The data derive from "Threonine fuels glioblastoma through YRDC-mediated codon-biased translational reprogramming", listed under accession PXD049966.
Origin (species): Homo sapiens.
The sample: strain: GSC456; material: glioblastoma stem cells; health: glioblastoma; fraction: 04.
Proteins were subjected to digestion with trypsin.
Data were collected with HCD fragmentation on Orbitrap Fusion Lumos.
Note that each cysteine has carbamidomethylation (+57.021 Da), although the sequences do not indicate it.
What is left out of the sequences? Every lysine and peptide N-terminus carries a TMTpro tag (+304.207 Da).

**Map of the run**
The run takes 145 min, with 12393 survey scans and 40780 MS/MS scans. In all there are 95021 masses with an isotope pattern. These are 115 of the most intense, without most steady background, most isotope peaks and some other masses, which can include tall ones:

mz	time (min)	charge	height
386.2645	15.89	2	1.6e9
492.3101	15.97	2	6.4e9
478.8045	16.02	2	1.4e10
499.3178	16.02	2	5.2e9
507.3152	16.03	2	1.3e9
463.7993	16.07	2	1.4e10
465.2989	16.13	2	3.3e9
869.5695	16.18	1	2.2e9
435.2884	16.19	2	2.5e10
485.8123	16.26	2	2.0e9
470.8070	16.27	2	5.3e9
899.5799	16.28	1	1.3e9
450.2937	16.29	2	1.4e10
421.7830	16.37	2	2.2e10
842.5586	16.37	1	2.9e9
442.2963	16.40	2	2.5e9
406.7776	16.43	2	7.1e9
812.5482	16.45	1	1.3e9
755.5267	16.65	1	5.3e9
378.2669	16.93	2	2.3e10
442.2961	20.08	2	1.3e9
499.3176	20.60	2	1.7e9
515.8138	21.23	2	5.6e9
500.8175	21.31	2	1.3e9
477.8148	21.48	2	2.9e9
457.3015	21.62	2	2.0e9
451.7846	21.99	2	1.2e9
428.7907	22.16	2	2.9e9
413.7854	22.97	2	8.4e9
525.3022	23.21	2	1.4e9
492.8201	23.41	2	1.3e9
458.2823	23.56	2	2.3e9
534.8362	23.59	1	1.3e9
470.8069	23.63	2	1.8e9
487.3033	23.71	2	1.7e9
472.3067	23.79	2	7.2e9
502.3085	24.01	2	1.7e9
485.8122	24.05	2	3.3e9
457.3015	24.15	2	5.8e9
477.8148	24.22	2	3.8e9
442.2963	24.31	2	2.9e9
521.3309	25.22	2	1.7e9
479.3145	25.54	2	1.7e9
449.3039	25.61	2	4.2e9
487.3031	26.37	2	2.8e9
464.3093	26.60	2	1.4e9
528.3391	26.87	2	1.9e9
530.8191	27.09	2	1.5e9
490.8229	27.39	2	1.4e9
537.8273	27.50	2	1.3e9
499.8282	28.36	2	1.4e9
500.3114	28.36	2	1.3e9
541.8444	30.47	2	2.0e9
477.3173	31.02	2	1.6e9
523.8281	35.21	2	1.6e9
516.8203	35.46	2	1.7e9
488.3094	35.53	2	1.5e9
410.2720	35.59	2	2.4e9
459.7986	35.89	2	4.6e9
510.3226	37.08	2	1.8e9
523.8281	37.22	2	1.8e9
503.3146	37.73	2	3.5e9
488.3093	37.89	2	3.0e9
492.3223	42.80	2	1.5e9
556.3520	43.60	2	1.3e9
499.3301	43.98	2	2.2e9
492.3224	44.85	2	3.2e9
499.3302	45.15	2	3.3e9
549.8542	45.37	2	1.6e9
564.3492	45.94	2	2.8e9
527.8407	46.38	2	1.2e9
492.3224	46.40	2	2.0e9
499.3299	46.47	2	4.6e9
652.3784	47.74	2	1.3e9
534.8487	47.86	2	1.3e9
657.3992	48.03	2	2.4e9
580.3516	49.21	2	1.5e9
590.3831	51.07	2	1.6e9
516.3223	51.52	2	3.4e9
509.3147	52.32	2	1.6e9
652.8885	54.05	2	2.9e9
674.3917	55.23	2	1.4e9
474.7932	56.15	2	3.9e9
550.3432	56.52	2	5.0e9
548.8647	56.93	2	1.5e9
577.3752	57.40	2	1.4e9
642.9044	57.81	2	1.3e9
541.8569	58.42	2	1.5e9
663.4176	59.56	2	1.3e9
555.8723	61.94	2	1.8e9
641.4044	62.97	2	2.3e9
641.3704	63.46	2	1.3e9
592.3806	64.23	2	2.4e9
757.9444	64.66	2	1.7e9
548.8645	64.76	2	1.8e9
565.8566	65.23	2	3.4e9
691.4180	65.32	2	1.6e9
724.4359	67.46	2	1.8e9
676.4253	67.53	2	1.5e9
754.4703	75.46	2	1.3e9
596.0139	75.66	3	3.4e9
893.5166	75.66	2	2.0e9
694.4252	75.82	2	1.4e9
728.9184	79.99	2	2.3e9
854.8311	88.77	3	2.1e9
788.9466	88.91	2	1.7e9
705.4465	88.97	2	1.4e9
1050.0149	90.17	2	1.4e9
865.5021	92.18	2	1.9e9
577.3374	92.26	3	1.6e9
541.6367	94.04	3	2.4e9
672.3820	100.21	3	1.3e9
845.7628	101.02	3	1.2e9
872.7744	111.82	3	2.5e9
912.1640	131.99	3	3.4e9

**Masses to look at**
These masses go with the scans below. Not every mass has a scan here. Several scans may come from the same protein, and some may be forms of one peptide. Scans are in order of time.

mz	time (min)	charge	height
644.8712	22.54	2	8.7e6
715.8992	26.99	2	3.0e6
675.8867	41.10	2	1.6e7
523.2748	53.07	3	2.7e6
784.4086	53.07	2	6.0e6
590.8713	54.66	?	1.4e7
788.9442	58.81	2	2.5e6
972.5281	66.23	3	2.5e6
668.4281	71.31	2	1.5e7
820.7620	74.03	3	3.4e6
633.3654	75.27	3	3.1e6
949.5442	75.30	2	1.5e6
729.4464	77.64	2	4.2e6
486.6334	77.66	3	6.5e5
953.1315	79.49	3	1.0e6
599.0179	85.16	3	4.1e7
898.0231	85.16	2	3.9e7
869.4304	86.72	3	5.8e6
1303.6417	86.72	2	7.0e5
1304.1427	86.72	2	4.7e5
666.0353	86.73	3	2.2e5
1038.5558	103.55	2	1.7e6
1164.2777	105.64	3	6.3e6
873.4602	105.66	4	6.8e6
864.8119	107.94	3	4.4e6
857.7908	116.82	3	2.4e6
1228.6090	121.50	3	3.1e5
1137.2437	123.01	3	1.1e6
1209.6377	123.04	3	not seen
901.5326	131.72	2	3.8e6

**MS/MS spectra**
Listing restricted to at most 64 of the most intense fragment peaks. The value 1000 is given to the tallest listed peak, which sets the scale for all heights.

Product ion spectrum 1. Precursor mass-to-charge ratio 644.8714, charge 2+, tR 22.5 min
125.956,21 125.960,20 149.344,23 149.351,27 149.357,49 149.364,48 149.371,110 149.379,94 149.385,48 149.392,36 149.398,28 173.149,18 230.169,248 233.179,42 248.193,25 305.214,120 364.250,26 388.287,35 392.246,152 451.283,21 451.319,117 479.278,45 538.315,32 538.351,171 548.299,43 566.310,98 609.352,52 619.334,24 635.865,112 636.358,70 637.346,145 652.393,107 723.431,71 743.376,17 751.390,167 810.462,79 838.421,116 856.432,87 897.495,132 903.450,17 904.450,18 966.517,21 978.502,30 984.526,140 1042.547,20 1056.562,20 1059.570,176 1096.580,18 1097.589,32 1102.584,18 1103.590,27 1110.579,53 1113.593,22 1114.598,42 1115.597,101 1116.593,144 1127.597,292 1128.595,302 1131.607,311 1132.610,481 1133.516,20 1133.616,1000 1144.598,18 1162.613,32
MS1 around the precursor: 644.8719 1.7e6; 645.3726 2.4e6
Fragment annotation:
451.319,y(1) +K
538.351,y(2) +S
652.393,y(3) +N
723.431,y(4) +A
810.462,y(5) +S
897.495,y(6) +S
392.246,b(1) +S
479.278,b(2) +S
566.310,b(3) +S
637.346,b(4) +A
751.390,b(5) +N
838.421,b(6) +S
548.299,b(3)-H2O
619.334,b(4)-H2O
364.250,a(1)
451.283,a(2)
538.315,a(3)
609.352,a(4)
635.865,p-H2O^2
636.358,p-NH3^2
305.214,cleaved tag
Plausible peptides: {"SSSANSK": "99%"}
From: Ankyrin repeat domain-containing protein 17 (ANKRD17, O75179)

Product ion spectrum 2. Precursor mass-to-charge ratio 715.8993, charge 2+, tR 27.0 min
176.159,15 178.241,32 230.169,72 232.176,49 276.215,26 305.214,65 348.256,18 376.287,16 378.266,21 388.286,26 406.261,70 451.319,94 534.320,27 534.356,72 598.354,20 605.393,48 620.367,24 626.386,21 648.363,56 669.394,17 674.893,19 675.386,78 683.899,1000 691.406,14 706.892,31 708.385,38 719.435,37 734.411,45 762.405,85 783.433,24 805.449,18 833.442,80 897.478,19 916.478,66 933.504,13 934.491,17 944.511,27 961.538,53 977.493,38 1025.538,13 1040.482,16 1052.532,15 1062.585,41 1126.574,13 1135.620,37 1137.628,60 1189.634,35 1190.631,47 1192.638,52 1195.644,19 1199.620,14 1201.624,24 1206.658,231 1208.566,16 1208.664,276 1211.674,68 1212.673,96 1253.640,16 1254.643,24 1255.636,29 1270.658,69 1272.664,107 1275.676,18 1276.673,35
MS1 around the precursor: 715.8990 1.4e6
Fragment annotation:
451.319,y(1) +K
598.354,y(2) +M[+15.9949]
669.394,y(3) +A
783.433,y(4) +N
897.478,y(5) +N
1025.538,y(6) +Q
406.261,b(1) +T
534.320,b(2) +Q
648.363,b(3) +N
762.405,b(4) +N
833.442,b(5) +A
534.356,y(2)-CH4SO
605.393,y(3)-CH4SO
719.435,y(4)-CH4SO
961.538,y(6)-CH4SO
916.478,b(6)-CH4SO
378.266,a(1)
620.367,a(3)
734.411,a(4)
805.449,a(5)
683.899,p-CH4SO^2
706.892,p-H2O^2
305.214,cleaved tag
Plausible peptides: {"TQNNAM[+15.9949]K": "99%"}
From: U1 small nuclear ribonucleoprotein A (SNRPA, P09012)

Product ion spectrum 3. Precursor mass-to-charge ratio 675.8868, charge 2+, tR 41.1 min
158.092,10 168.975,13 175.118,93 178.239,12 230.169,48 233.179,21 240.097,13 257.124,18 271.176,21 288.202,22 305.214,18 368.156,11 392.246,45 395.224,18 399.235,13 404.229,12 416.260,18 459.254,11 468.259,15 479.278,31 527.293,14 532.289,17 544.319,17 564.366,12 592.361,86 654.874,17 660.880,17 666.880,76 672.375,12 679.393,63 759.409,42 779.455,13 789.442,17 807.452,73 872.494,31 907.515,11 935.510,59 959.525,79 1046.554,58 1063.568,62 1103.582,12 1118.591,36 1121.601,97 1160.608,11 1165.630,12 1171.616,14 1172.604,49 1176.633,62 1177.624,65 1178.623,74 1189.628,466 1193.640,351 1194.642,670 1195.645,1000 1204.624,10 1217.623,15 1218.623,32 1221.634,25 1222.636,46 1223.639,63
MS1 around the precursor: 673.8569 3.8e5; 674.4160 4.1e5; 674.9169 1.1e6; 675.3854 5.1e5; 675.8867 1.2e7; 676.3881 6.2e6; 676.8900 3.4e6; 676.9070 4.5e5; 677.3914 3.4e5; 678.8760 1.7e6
Fragment annotation:
175.118,y(1) +R
288.202,y(2) +L
416.260,y(3) +Q
544.319,y(4) +Q
672.375,y(5) +Q
759.409,y(6) +S
872.494,y(7) +L
959.525,y(8) +S
392.246,b(1) +S
479.278,b(2) +S
592.361,b(3) +L
679.393,b(4) +S
807.452,b(5) +Q
935.510,b(6) +Q
1063.568,b(7) +Q
158.092,y(1)-NH3
271.176,y(2)-NH3
399.235,y(3)-NH3
527.293,y(4)-NH3
789.442,b(5)-H2O
564.366,a(3)
779.455,a(5)
907.515,a(6)
666.880,p-H2O^2
305.214,cleaved tag
Plausible peptides: {"SSLSQQQLR": "99%"}
From: Chondroitin sulfate proteoglycan 4 (CSPG4, Q6UVK1)

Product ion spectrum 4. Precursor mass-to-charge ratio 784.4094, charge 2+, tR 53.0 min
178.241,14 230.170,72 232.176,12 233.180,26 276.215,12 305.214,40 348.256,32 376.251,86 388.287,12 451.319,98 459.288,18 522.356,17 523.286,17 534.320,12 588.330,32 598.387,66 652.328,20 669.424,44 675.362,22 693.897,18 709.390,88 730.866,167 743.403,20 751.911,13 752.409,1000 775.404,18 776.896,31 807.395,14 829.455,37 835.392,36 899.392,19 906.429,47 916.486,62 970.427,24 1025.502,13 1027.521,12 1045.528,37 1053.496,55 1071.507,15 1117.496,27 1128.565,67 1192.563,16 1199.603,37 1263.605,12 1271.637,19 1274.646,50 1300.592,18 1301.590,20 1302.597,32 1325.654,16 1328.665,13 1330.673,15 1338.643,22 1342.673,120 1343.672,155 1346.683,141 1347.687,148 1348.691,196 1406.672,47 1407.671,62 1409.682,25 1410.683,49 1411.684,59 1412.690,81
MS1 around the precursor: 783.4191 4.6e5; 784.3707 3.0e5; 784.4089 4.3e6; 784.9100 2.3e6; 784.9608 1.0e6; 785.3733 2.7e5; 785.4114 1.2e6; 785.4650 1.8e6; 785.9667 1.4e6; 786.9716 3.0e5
Fragment annotation:
451.319,y(1) +K
598.387,y(2) +F
669.424,y(3) +A
829.455,y(4) +C
916.486,y(5) +S
1045.528,y(6) +E
1192.563,y(7) +M[+15.9949]
376.251,b(1) +A
523.286,b(2) +M[+15.9949]
652.328,b(3) +E
899.392,b(5) +SC
970.427,b(6) +A
1117.496,b(7) +F
1027.521,y(6)-H2O
1128.565,y(7)-CH4SO
459.288,b(2)-CH4SO
588.330,b(3)-CH4SO
675.362,b(4)-CH4SO
835.392,b(5)-CH4SO
906.429,b(6)-CH4SO
1053.496,b(7)-CH4SO
348.256,a(1)
752.409,p-CH4SO^2
775.404,p-H2O^2
305.214,cleaved tag
Plausible peptides: {"AM[+15.9949]ESCAFK": "99%"}
From: Mitochondrial import inner membrane translocase subunit Tim22 (TIMM22, Q9Y584)

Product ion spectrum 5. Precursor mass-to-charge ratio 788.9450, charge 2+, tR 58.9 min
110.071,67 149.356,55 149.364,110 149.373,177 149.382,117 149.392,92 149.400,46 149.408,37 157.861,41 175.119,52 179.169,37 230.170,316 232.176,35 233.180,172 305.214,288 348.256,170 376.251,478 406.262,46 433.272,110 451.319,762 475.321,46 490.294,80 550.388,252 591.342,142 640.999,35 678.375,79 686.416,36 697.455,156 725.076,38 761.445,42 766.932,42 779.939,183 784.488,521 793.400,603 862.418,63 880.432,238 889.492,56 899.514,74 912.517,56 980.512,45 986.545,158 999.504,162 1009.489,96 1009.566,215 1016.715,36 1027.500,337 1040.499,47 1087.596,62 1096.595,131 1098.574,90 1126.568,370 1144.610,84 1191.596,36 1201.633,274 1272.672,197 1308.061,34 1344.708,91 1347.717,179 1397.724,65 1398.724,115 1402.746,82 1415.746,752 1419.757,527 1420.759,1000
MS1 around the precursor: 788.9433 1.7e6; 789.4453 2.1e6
Fragment annotation:
451.319,y(1) +K
550.388,y(2) +V
697.455,y(3) +F
784.488,y(4) +S
899.514,y(5) +D
986.545,y(6) +S
1087.596,y(7) +T
1144.610,y(8) +G
1201.633,y(9) +G
376.251,b(1) +A
433.272,b(2) +G
490.294,b(3) +G
591.342,b(4) +T
678.375,b(5) +S
793.400,b(6) +D
880.432,b(7) +S
1027.500,b(8) +F
1126.568,b(9) +V
862.418,b(7)-H2O
1009.489,b(8)-H2O
348.256,a(1)
999.504,a(8)
1098.574,a(9)
779.939,p-H2O^2
305.214,cleaved tag
Plausible peptides: {"AGGTSDSFVK": "99%"}
From: Synaptotagmin-like protein 4 (SYTL4, Q96C24)

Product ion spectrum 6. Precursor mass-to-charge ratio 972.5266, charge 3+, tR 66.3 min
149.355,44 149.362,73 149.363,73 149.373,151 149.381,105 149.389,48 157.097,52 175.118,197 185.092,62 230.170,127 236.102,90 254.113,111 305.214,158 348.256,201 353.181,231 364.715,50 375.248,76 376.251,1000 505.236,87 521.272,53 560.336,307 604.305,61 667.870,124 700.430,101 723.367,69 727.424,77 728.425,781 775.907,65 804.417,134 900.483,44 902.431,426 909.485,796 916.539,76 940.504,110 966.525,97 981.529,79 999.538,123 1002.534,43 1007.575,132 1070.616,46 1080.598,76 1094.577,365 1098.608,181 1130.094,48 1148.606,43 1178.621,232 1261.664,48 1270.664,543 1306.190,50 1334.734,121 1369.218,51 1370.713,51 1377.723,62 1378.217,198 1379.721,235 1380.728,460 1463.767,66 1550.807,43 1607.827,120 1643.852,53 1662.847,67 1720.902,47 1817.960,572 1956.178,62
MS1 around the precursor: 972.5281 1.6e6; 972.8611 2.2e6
Fragment annotation:
175.118,y(1) +R
505.236,y(4) +SQD
604.305,y(5) +V
902.431,y(8) +PSN
1334.734,y(9) +K
667.870,y(9)^2
1463.767,y(10) +E
1550.807,y(11) +S
775.907,y(11)^2
1607.827,y(12) +G
804.417,y(12)^2
1720.902,y(13) +L
1817.960,y(14) +P
909.485,y(14)^2
1002.534,y(16)^2 +SV
1094.577,y(18)^2 +PS
1130.094,y(19)^2 +A
1178.621,y(20)^2 +P
1270.664,y(22)^2 +PS
376.251,b(1) +A
560.336,b(3) +PS
728.425,b(5) +PA
999.538,b(8) +PSS
1098.608,b(9) +V
1007.575,b(15)^2
900.483,y(14)-H2O^2
1261.664,y(22)-H2O^2
981.529,b(8)-H2O
1080.598,b(9)-H2O
348.256,a(1)
700.430,a(5)
1070.616,a(9)
966.525,p-H2O^3
157.097,int PS-CO
185.092,int PS
353.181,int PSPA
916.539,int PLGSEK
305.214,cleaved tag
Plausible peptides: {"APSPAPSSVPLGSEKPSNVSQDR": "99%"}
From: Ankyrin repeat domain-containing protein 17 (ANKRD17, O75179)

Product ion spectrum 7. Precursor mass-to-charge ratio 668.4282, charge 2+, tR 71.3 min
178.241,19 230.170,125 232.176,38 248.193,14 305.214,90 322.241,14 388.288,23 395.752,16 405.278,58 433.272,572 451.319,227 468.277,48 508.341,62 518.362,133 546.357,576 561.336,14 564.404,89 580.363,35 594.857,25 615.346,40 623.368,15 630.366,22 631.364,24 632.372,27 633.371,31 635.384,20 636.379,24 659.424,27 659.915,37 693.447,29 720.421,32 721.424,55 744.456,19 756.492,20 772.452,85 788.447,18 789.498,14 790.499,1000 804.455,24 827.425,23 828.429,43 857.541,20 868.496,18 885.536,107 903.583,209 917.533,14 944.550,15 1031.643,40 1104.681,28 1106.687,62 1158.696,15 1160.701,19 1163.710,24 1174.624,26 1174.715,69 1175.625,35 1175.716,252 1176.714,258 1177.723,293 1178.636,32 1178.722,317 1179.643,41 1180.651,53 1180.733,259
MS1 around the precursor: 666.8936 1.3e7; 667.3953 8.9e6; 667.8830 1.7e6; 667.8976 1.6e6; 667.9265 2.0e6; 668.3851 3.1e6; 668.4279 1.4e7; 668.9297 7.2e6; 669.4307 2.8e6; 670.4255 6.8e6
Fragment annotation: no ion series assigned
Plausible peptides: unassigned

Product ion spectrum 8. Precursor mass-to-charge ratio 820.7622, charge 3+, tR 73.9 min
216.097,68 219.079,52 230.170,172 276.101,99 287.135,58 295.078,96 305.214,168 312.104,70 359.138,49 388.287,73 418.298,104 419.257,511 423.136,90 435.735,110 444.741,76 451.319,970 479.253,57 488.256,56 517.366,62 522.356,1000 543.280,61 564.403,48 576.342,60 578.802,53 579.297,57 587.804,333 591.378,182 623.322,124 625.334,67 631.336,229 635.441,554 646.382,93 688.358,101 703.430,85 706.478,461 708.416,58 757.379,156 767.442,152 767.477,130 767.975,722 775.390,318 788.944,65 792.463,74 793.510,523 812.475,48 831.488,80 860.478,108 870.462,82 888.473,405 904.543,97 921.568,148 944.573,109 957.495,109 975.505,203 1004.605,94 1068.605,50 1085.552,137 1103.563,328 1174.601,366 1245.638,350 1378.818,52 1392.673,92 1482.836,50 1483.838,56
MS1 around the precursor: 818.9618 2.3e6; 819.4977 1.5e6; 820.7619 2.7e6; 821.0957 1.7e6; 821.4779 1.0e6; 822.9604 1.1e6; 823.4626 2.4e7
Fragment annotation:
451.319,y(1) +K
522.356,y(2) +A
635.441,y(3) +L
706.478,y(4) +A
793.510,y(5) +S
921.568,y(6) +Q
1068.605,y(7) +M[+15.9949]
419.257,b(1) +N
631.336,b(3) +PD
688.358,b(4) +G
775.390,b(5) +S
888.473,b(6) +L
975.505,b(7) +S
1103.563,b(8) +Q
1174.601,b(9) +A
1245.638,b(10) +A
1392.673,b(11) +M[+15.9949]
904.543,y(6)-NH3
1004.605,y(7)-CH4SO
757.379,b(5)-H2O
870.462,b(6)-H2O
957.495,b(7)-H2O
1085.552,b(8)-H2O
860.478,a(6)
216.097,int SQ
219.079,int AM[+15.9949]
276.101,int M[+15.9949]Q
287.135,int SQA
295.078,int M[+15.9949]M[+15.9949]
423.136,int M[+15.9949]M[+15.9949]Q
305.214,cleaved tag
Plausible peptides: {"NPDGSLSQAAM[+15.9949]M[+15.9949]QSALAK": "99%"}
From: ATP-dependent RNA helicase DHX8 (DHX8, Q14562)

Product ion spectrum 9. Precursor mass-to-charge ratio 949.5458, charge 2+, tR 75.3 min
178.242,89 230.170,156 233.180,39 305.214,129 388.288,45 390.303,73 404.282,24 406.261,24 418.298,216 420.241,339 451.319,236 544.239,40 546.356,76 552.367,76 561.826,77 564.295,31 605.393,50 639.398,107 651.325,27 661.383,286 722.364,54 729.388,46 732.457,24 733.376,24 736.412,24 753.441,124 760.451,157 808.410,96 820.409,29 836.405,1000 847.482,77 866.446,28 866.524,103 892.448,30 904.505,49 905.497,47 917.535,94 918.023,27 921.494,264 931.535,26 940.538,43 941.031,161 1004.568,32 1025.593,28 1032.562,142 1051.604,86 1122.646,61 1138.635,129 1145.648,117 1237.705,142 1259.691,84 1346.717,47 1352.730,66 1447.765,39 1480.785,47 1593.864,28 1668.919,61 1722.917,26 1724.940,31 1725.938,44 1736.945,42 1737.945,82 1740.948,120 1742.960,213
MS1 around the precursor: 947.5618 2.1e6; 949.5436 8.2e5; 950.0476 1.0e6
Fragment annotation:
451.319,y(1) +K
552.367,y(2) +T
639.398,y(3) +S
753.441,y(4) +N
866.524,y(5) +L
1051.604,y(7) +GQ
1138.635,y(8) +S
1237.705,y(9) +V
1352.730,y(10) +D
1480.785,y(11) +Q
418.298,b(1) +L
546.356,b(2) +Q
661.383,b(3) +D
760.451,b(4) +V
847.482,b(5) +S
904.505,b(6) +G
1032.562,b(7) +Q
1145.648,b(8) +L
1259.691,b(9) +N
1346.717,b(10) +S
1447.765,b(11) +T
736.412,y(4)-NH3
390.303,a(1)
732.457,a(4)
1004.568,a(7)
940.538,p-H2O^2
941.031,p-NH3^2
305.214,cleaved tag
Plausible peptides: {"LQDVSGQLNSTK": "99%"}
From: Bromodomain-containing protein 2 (BRD2, P25440)

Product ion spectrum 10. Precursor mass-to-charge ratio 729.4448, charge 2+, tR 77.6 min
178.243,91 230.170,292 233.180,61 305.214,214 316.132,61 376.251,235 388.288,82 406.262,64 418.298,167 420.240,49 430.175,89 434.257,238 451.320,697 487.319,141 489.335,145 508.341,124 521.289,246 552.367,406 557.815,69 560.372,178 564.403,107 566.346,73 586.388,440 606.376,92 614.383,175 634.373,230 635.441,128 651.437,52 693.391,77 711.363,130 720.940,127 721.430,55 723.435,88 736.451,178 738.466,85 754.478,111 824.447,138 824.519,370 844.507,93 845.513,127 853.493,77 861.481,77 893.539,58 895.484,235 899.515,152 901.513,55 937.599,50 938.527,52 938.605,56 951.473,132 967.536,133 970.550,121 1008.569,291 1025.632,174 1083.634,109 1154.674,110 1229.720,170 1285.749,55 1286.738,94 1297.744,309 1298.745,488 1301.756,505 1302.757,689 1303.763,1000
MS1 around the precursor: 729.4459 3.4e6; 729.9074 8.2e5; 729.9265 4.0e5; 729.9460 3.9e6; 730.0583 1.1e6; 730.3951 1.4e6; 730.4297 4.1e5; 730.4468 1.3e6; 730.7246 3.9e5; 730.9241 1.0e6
Fragment annotation:
451.320,y(1) +K
614.383,y(2) +Y
824.519,y(4) +PI
937.599,y(5) +L
434.257,b(1) +E
521.289,b(2) +S
634.373,b(3) +L
844.507,b(5) +PI
406.262,a(1)
606.376,a(3)
305.214,cleaved tag
938.605,y(5)+i
Plausible peptides: {"ESLPIYK": "98%"}
From: ATP-dependent RNA helicase DHX8 (DHX8, Q14562)

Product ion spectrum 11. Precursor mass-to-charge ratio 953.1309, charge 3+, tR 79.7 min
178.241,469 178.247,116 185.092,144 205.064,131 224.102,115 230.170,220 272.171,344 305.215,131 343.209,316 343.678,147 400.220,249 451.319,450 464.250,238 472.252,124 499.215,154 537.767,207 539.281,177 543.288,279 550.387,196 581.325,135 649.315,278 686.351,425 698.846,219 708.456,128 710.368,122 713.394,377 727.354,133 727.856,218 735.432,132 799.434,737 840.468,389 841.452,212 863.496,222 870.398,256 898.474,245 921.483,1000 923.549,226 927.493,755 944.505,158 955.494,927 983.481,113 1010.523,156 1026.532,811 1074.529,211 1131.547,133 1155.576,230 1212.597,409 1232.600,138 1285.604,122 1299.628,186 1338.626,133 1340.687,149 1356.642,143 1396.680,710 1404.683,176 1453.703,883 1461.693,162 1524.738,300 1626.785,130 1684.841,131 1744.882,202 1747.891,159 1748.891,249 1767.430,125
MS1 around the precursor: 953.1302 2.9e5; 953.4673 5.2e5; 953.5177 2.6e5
Fragment annotation:
272.171,y(2) +PR
343.209,y(3) +A
472.252,y(4) +E
543.288,y(5) +A
713.394,y(7) +GL
841.452,y(9) +GA
898.474,y(10) +G
955.494,y(11) +G
1026.532,y(12) +A
1155.576,y(13) +E
1212.597,y(14) +G
1299.628,y(15) +S
1396.680,y(16) +P
698.846,y(16)^2
1453.703,y(17) +G
727.354,y(17)^2
1524.738,y(18) +A
539.281,b(2) +SM[+15.9949]
686.351,b(3) +F
799.434,b(4) +L
927.493,b(5) +Q
1074.529,b(6) +M[+15.9949]
1131.547,b(7) +G
1232.600,b(8) +T
1404.683,b(10) +TA
1461.693,b(11) +G
735.432,b(4)-CH4SO
863.496,b(5)-CH4SO
1010.523,b(6)-CH4SO
1340.687,b(10)-CH4SO
185.092,int PS
205.064,int M[+15.9949]G
499.215,int PSGEAG
305.215,cleaved tag
727.856,y(17)^2+i
Plausible peptides: {"SM[+15.9949]FLQM[+15.9949]GTTAGPSGEAGGGAGLAEAPR": "99%"}
From: Neurabin-2 (PPP1R9B, Q96SB3)

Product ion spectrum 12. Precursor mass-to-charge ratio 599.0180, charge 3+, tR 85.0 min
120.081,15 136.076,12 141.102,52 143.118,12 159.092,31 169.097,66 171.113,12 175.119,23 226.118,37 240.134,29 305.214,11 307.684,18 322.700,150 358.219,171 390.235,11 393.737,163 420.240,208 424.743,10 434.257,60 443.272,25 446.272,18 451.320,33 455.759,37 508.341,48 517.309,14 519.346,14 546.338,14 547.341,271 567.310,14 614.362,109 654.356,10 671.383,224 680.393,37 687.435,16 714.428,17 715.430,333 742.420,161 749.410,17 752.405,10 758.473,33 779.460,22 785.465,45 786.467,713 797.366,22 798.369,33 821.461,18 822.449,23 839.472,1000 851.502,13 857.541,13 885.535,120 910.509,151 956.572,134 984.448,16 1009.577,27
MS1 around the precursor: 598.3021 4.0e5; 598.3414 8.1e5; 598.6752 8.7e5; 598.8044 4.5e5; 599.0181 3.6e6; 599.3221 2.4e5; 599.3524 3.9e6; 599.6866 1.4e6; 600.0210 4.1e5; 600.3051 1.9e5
Fragment annotation:
175.119,y(1) +R
446.272,y(4) +SLA
517.309,y(5) +A
614.362,y(6) +P
307.684,y(6)^2
671.383,y(7) +G
742.420,y(8) +A
839.472,y(9) +P
420.240,y(9)^2
910.509,y(10) +A
455.759,y(10)^2
1009.577,y(11) +V
434.257,b(1) +E
547.341,b(2) +L
715.430,b(4) +PA
786.467,b(5) +A
885.535,b(6) +V
956.572,b(7) +A
654.356,y(7)-NH3
821.461,y(9)-H2O
822.449,y(9)-NH3
519.346,a(2)
687.435,a(4)
758.473,a(5)
857.541,a(6)
141.102,int PA-CO
143.118,int AV-CO
169.097,int PA
171.113,int AV
226.118,int PAG
240.134,int PAA
305.214,cleaved tag
Plausible peptides: {"ELPAAVAPAGPASLAR": "99%"}
From: 6-phosphogluconolactonase (PGLS, O95336)

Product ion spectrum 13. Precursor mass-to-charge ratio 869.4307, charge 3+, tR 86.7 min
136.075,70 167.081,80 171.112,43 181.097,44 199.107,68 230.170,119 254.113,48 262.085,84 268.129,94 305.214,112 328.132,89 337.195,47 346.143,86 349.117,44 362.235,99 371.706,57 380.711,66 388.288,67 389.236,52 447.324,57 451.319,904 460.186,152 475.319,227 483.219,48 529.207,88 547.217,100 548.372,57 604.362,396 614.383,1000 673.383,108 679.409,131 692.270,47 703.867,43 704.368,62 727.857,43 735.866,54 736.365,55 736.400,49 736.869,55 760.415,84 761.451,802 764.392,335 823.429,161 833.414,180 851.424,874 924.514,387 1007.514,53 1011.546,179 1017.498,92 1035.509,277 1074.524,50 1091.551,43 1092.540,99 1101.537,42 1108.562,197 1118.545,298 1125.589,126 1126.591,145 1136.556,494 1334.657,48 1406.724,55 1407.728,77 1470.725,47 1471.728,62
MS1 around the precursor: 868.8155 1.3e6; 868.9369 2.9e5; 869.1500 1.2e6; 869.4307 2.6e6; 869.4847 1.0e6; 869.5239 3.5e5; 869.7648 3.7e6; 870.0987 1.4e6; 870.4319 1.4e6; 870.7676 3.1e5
Fragment annotation:
451.319,y(1) +K
614.383,y(2) +Y
761.451,y(3) +F
924.514,y(4) +Y
1011.546,y(5) +S
1125.589,y(6) +N
1470.725,y(9) +PTM[+15.9949]
735.866,y(9)^2
362.235,b(1) +G
475.319,b(2) +L
604.362,b(3) +E
764.392,b(4) +C
851.424,b(5) +S
1035.509,b(7) +PS
1136.556,b(8) +T
1334.657,b(10) +PT
1108.562,y(6)-NH3
1406.724,y(9)-CH4SO
703.867,y(9)-CH4SO^2
833.414,b(5)-H2O
1017.498,b(7)-H2O
1118.545,b(8)-H2O
447.324,a(2)
736.400,a(4)
823.429,a(5)
1007.514,a(7)
171.112,int TP-CO
181.097,int TP-H2O
199.107,int TP
262.085,int M[+15.9949]N
328.132,int PTM[+15.9949]-H2O
346.143,int PTM[+15.9949]
349.117,int M[+15.9949]NS
460.186,int PTM[+15.9949]N
547.217,int PTM[+15.9949]NS
136.075,Y immonium
305.214,cleaved tag
704.368,y(9)-CH4SO^2+i
736.365,y(9)^2+i
736.869,y(9)^2+2i
1126.591,y(6)+i
1407.728,y(9)-CH4SO+i
1471.728,y(9)+i
Plausible peptides: {"GLECSPSTPTM[+15.9949]NSYFYK": "99%"}
From: Protein VAC14 homolog (VAC14, Q08AM6)

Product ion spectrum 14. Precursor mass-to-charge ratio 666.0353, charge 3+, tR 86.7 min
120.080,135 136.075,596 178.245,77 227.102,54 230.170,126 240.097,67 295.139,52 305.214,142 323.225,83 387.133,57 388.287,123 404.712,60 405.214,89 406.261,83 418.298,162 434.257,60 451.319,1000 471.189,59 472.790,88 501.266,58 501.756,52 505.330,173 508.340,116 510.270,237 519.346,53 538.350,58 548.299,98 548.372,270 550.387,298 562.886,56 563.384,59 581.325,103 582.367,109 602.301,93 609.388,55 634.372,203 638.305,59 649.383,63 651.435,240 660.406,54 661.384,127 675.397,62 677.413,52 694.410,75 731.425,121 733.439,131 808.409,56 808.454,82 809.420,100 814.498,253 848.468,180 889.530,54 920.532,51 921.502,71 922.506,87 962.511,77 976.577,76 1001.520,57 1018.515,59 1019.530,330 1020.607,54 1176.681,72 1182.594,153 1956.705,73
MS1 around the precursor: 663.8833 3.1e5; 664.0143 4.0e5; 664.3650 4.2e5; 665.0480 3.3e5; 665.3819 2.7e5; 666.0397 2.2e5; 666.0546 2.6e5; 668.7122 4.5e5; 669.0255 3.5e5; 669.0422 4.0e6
Fragment annotation:
451.319,y(1) +K
550.387,y(2) +V
651.435,y(3) +T
814.498,y(4) +Y
418.298,b(1) +I
519.346,b(2) +T
634.372,b(3) +D
733.439,b(4) +V
848.468,b(5) +D
962.511,b(6) +N
1019.530,b(7) +G
1182.594,b(8) +Y
1001.520,b(7)-H2O
136.075,Y immonium
305.214,cleaved tag
Plausible peptides: {"ITDVDNGYYTVK": "99%"}
From: Zinc finger CCCH-type with G patch domain-containing protein (ZGPAT, Q8N5A5)

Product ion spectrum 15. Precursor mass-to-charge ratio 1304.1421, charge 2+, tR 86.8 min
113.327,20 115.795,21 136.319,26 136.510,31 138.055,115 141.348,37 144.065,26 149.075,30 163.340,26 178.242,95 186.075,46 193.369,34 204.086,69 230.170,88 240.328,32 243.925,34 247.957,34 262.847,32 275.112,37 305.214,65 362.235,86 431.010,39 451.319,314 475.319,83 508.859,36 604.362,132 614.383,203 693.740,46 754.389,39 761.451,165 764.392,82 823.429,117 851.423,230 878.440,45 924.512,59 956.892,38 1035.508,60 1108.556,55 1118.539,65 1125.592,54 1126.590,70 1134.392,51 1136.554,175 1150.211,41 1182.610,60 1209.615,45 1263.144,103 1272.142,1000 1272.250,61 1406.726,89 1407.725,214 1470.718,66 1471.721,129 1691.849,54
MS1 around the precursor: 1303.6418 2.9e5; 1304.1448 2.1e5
Fragment annotation:
451.319,y(1) +K
614.383,y(2) +Y
761.451,y(3) +F
924.512,y(4) +Y
1125.592,y(6) +NS
1470.718,y(9) +PTM[+15.9949]
362.235,b(1) +G
475.319,b(2) +L
604.362,b(3) +E
764.392,b(4) +C
851.423,b(5) +S
1035.508,b(7) +PS
1136.554,b(8) +T
1108.556,y(6)-NH3
1406.726,y(9)-CH4SO
1691.849,y(12)-CH4SO
1118.539,b(8)-H2O
823.429,a(5)
305.214,cleaved tag
1126.590,y(6)+i
1407.725,y(9)-CH4SO+i
1471.721,y(9)+i
Plausible peptides: {"GLECSPSTPTM[+15.9949]NSYFYK isolated at M+1": "95%"}
From: Protein VAC14 homolog (VAC14, Q08AM6)

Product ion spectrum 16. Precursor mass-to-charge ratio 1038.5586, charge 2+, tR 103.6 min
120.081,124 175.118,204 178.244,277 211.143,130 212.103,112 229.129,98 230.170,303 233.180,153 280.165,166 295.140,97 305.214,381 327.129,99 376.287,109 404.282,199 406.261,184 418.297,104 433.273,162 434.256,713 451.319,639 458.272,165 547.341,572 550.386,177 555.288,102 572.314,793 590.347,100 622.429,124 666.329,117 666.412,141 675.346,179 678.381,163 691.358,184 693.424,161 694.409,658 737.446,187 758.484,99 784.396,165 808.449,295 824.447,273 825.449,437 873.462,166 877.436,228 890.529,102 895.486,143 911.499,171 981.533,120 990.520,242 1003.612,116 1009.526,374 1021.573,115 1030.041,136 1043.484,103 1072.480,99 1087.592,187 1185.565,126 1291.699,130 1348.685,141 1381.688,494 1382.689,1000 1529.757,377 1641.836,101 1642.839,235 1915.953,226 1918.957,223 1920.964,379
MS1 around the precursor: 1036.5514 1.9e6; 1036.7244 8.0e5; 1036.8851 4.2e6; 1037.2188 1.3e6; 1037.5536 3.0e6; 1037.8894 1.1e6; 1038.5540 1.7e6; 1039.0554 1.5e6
Fragment annotation:
175.118,y(1) +R
458.272,y(4) +PSV
572.314,y(5) +N
784.396,y(7) +PD
1072.480,y(9) +CQ
1185.565,y(10) +L
1381.688,y(12) +PV
1641.836,y(14) +LF
434.256,b(1) +E
547.341,b(2) +L
694.409,b(3) +F
890.529,b(5) +PV
1003.612,b(6) +L
1291.699,b(8) +CQ
555.288,y(5)-NH3
406.261,a(1)
666.412,a(3)
327.129,int PDN
120.081,F immonium
305.214,cleaved tag
1382.689,y(12)+i
1642.839,y(14)+i
Plausible peptides: {"ELFPVLCQPDNPSVR isolated at M+1": "90%"}
From: ATP-dependent RNA helicase DHX8 (DHX8, Q14562)

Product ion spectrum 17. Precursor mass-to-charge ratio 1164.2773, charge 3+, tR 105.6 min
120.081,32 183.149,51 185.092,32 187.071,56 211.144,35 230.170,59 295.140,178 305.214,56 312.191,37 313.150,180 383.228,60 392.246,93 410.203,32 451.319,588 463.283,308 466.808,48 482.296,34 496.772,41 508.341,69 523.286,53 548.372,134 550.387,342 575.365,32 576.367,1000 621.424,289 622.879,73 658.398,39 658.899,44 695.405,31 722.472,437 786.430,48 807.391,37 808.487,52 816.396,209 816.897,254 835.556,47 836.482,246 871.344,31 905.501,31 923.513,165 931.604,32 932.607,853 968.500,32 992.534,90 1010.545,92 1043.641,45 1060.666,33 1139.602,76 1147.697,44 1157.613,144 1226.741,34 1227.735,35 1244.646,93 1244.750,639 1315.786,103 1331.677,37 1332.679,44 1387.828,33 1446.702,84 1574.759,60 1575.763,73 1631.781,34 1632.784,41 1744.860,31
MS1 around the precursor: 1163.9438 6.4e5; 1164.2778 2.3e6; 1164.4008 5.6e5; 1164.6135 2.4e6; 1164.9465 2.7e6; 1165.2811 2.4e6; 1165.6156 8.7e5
Fragment annotation:
451.319,y(1) +K
550.387,y(2) +V
621.424,y(3) +A
722.472,y(4) +T
835.556,y(5) +I
932.607,y(6) +P
466.808,y(6)^2
1060.666,y(7) +Q
1147.697,y(8) +S
1244.750,y(9) +P
622.879,y(9)^2
1315.786,y(10) +A
658.398,y(10)^2
392.246,b(1) +S
463.283,b(2) +A
576.367,b(3) +L
836.482,b(5) +PY
923.513,b(6) +S
1010.545,b(7) +S
1157.613,b(8) +F
1244.646,b(9) +S
1331.677,b(10) +S
1446.702,b(11) +D
1574.759,b(12) +Q
1631.781,b(13) +G
1744.860,b(14) +L
1043.641,y(7)-NH3
1226.741,y(9)-H2O
1227.735,y(9)-NH3
905.501,b(6)-H2O
992.534,b(7)-H2O
1139.602,b(8)-H2O
548.372,a(3)
808.487,a(5)
183.149,int LP-CO
185.092,int PS
187.071,int GE
211.144,int LP
295.140,int PSQ-H2O
312.191,int PIT
313.150,int PSQ
383.228,int PITA
410.203,int PSQP
482.296,int PITAV
523.286,int PSQPI
120.081,F immonium
305.214,cleaved tag
658.899,y(10)^2+i
1332.679,b(10)+i
1575.763,b(12)+i
1632.784,b(13)+i
Plausible peptides: {"SALPYSSFSSDQGLGESSAAPSQPITAVK": "99%"}
From: YLP motif-containing protein 1 (YLPM1, P49750)

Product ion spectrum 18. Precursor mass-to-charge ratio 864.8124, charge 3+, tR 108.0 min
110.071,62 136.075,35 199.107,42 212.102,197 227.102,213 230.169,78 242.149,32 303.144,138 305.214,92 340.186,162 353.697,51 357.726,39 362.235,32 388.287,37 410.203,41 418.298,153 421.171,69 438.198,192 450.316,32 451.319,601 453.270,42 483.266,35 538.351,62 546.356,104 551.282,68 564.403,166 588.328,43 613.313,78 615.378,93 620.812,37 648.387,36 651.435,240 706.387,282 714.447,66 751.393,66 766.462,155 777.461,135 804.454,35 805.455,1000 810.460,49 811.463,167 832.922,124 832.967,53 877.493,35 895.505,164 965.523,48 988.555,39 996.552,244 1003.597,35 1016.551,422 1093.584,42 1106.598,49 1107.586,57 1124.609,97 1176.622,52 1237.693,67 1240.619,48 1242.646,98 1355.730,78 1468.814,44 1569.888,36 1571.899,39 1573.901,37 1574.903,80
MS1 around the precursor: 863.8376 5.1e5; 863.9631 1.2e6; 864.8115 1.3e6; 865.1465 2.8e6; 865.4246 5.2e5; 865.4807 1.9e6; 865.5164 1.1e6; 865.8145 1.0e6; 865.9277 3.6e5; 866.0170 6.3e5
Fragment annotation:
451.319,y(1) +K
564.403,y(2) +L
651.435,y(3) +S
766.462,y(4) +D
895.505,y(5) +E
996.552,y(6) +T
1124.609,y(7) +Q
1237.693,y(8) +L
418.298,b(1) +L
546.356,b(2) +Q
706.387,b(3) +C
805.455,b(4) +V
1016.551,b(6) +PN
1242.646,b(8) +PE
1355.730,b(9) +L
1468.814,b(10) +L
877.493,y(5)-H2O
1106.598,y(7)-H2O
1107.586,y(7)-NH3
777.461,a(4)
988.555,a(6)
199.107,int PE-CO
212.102,int PN
227.102,int PE
242.149,int LQ
340.186,int PEL
438.198,int PNPE
453.270,int PELL
551.282,int PNPEL
305.214,cleaved tag
Plausible peptides: {"LQCVPNPELLQTEDSLK": "99%"}
From: Protein VAC14 homolog (VAC14, Q08AM6)

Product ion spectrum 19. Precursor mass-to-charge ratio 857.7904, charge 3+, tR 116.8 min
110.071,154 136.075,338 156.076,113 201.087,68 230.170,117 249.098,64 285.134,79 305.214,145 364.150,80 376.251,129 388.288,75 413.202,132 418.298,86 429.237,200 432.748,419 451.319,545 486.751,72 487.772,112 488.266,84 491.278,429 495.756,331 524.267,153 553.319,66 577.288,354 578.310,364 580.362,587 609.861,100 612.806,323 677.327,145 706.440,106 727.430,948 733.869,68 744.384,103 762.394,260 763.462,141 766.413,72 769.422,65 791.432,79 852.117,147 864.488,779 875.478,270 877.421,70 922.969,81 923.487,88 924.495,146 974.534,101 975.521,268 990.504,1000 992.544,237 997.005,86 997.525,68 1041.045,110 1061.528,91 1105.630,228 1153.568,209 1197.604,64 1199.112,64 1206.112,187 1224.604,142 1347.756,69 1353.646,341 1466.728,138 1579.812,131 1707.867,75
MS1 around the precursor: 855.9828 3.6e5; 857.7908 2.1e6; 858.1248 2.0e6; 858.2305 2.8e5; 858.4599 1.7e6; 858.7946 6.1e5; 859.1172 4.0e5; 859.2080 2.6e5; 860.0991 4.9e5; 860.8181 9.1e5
Fragment annotation:
451.319,y(1) +K
580.362,y(2) +E
727.430,y(3) +F
864.488,y(4) +H
432.748,y(4)^2
992.544,y(5) +Q
1105.630,y(6) +L
553.319,y(6)^2
609.861,y(7)^2 +L
1347.756,y(8) +E
791.432,y(10)^2 +YA
997.525,y(14)^2
1041.045,y(15)^2 +S
376.251,b(1) +A
491.278,b(2) +D
578.310,b(3) +S
762.394,b(5) +PS
875.478,b(6) +I
990.504,b(7) +D
1153.568,b(8) +Y
1224.604,b(9) +A
1353.646,b(10) +E
1466.728,b(11) +L
1579.812,b(12) +L
1707.867,b(13) +Q
922.969,b(14)^2 +H
974.534,y(5)-H2O
975.521,y(5)-NH3
487.772,y(5)-H2O^2
488.266,y(5)-NH3^2
744.384,b(5)-H2O
852.117,p-NH3^3
201.087,int AE
285.134,int HF
364.150,int YAE
413.202,int PSID
110.071,H immonium
136.075,Y immonium
305.214,cleaved tag
Plausible peptides: {"ADSPSIDYAELLQHFEK": "99%"}
From: Protein VAC14 homolog (VAC14, Q08AM6)

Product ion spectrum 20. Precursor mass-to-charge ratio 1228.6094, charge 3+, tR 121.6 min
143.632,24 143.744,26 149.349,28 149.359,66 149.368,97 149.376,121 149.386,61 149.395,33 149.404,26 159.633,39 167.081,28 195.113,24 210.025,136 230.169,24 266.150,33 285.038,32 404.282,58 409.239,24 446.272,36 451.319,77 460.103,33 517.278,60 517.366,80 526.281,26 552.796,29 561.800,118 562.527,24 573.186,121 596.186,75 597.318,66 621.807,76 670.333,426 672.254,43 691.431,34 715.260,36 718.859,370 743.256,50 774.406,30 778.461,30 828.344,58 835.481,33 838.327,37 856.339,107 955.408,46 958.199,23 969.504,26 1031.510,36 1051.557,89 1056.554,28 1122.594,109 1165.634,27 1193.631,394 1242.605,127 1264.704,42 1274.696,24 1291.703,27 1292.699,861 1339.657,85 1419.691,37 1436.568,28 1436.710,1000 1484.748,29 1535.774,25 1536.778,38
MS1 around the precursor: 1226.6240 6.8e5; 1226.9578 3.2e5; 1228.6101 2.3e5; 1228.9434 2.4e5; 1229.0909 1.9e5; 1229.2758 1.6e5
Fragment annotation: no ion series assigned
Plausible peptides: unassigned

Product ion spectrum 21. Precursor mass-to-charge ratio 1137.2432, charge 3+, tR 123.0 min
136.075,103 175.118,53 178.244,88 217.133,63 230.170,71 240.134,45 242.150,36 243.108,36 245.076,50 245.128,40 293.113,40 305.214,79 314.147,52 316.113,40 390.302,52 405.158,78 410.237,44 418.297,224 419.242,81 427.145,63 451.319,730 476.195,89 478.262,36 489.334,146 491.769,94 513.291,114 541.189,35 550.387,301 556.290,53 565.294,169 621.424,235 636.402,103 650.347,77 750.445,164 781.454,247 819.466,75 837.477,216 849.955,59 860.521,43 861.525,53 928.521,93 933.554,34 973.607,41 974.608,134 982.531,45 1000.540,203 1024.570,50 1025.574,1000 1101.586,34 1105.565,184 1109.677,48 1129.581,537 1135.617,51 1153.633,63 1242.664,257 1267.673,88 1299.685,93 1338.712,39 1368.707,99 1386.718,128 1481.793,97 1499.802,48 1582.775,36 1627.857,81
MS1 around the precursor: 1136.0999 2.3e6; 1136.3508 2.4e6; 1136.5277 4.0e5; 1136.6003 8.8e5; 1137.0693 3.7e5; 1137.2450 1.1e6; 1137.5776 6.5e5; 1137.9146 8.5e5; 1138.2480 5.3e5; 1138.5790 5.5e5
Fragment annotation:
451.319,y(1) +K
550.387,y(2) +V
621.424,y(3) +A
781.454,y(4) +C
928.521,y(5) +F
1025.574,y(6) +P
513.291,y(6)^2
1153.633,y(7) +Q
1267.673,y(8) +N
1338.712,y(9) +A
1582.775,y(11) +DE
418.297,b(1) +I
489.334,b(2) +A
636.402,b(3) +F
750.445,b(4) +N
837.477,b(5) +S
1000.540,b(6) +Y
1129.581,b(7) +E
1242.664,b(8) +L
1299.685,b(9) +G
1386.718,b(10) +S
1499.802,b(11) +L
1627.857,b(12) +Q
819.466,b(5)-H2O
982.531,b(6)-H2O
1368.707,b(10)-H2O
1481.793,b(11)-H2O
390.302,a(1)
1101.586,a(7)
217.133,int PF-CO
242.150,int LQ
243.108,int NQ
245.076,int ED
245.128,int PF
293.113,int YE
314.147,int ANQ
316.113,int AED
405.158,int PFC
476.195,int PFCA
136.075,Y immonium
305.214,cleaved tag
Plausible peptides: {"IAFNSYELGSLQAEDEANQPFCAVK": "99%"}
From: Protein kinase C delta type (PRKCD, Q05655)

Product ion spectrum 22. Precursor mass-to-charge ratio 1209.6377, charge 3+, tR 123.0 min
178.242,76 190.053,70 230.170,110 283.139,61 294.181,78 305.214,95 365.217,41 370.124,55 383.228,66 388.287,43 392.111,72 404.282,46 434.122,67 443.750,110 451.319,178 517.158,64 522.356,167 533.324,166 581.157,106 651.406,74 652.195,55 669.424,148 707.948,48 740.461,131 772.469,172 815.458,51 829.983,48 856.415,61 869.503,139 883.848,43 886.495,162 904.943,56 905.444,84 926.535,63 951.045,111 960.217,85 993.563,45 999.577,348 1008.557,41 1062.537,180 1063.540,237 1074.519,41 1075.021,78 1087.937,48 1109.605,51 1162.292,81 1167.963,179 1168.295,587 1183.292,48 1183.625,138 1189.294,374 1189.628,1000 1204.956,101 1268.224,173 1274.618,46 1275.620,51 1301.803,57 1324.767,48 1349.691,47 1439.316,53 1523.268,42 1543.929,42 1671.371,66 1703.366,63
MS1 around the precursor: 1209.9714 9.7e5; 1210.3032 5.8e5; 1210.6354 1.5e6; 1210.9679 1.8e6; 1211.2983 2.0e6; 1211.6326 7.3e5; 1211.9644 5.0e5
Fragment annotation:
1062.537,y(8)
1274.618,y(10) +PD
404.282,b(1) +V
533.324,b(2) +E
815.458,b(5) +PGQ
886.495,b(6) +A
999.577,b(7) +I
305.214,cleaved tag
1063.540,y(8)+i
1275.620,y(10)+i
Plausible peptides: {"VEPGQAIPLTAVPGQGPPPGGQPDPELLQFCR": "60%"}
From: Chondroitin sulfate proteoglycan 4 (CSPG4, Q6UVK1), if the peptide is right

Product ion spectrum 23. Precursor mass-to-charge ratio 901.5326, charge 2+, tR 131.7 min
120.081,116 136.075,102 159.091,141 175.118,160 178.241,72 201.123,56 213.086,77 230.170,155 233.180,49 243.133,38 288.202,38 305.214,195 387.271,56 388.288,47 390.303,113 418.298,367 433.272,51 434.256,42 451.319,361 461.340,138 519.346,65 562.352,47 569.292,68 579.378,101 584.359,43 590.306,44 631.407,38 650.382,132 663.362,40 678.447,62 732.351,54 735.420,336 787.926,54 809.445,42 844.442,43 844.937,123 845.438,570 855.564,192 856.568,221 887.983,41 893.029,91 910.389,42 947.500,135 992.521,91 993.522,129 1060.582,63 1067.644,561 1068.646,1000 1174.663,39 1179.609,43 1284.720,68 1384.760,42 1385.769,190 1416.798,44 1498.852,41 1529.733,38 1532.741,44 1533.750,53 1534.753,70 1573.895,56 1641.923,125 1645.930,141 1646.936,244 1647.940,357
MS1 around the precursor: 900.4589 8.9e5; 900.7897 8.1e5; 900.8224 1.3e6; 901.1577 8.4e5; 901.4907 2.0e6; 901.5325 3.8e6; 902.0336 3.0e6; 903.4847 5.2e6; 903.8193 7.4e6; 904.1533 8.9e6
Fragment annotation:
175.118,y(1) +R
288.202,y(2) +L
387.271,y(3) +V
855.564,y(7)
1067.644,y(9) +PD
1384.760,y(12) +TTD
418.298,b(1) +L
519.346,b(2) +T
735.420,b(4) +TD
947.500,b(6) +PD
1060.582,b(7) +L
390.303,a(1)
305.214,cleaved tag
Plausible peptides: {"LTTDPDLILEVLR": "99%"}
From: La-related protein 4 (LARP4, Q71RC2)

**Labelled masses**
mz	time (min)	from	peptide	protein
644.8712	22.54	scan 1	SSSANSK	ANKRD17
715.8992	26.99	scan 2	TQNNAM[+15.9949]K	SNRPA
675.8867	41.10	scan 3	SSLSQQQLR	CSPG4
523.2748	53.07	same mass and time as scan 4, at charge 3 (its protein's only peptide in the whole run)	AM[+15.9949]ESCAFK	TIMM22 (rests on one peptide)
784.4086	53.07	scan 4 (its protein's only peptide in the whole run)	AM[+15.9949]ESCAFK	TIMM22 (rests on one peptide)
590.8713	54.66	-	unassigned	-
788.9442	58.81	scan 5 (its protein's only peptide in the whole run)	AGGTSDSFVK	SYTL4 (rests on one peptide)
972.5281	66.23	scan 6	APSPAPSSVPLGSEKPSNVSQDR	ANKRD17
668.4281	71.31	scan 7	unassigned	-
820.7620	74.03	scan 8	NPDGSLSQAAM[+15.9949]M[+15.9949]QSALAK	DHX8
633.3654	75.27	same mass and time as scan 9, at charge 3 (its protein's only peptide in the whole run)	LQDVSGQLNSTK	BRD2 (rests on one peptide)
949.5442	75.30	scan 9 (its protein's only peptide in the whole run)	LQDVSGQLNSTK	BRD2 (rests on one peptide)
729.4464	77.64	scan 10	ESLPIYK	DHX8
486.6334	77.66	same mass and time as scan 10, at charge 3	ESLPIYK	DHX8
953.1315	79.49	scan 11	SM[+15.9949]FLQM[+15.9949]GTTAGPSGEAGGGAGLAEAPR	PPP1R9B
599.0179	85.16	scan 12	ELPAAVAPAGPASLAR	PGLS
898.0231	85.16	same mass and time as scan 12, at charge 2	ELPAAVAPAGPASLAR	PGLS
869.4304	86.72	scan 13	GLECSPSTPTM[+15.9949]NSYFYK	VAC14
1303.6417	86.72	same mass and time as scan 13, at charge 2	GLECSPSTPTM[+15.9949]NSYFYK	VAC14
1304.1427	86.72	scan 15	GLECSPSTPTM[+15.9949]NSYFYK isolated at M+1	VAC14
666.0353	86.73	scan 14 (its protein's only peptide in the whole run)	ITDVDNGYYTVK	ZGPAT (rests on one peptide)
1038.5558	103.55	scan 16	ELFPVLCQPDNPSVR isolated at M+1	DHX8
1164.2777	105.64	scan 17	SALPYSSFSSDQGLGESSAAPSQPITAVK	YLPM1
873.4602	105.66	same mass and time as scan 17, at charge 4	SALPYSSFSSDQGLGESSAAPSQPITAVK	YLPM1
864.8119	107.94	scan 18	LQCVPNPELLQTEDSLK	VAC14
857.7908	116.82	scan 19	ADSPSIDYAELLQHFEK	VAC14
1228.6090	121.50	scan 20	unassigned	-
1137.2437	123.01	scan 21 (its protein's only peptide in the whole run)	IAFNSYELGSLQAEDEANQPFCAVK	PRKCD (rests on one peptide)
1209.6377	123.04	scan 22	VEPGQAIPLTAVPGQGPPPGGQPDPELLQFCR (uncertain)	CSPG4, if the peptide is right
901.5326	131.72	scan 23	LTTDPDLILEVLR	LARP4

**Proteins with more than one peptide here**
- Scans 1 and 6: 2 peptides of Ankyrin repeat domain-containing protein 17 (ANKRD17, O75179). These scans cover residues 1811-1817 and 2399-2421 of its 2603 residues.
- Scans 8, 10 and 16: 3 peptides of ATP-dependent RNA helicase DHX8 (DHX8, Q14562). These scans cover residues 117-131, 467-484 and 563-569 of its 1220 residues.
- Scans 13, 15, 18 and 19: 3 peptides of Protein VAC14 homolog (VAC14, Q08AM6). These scans cover residues 513-529, 717-733 and 741-757 of its 782 residues.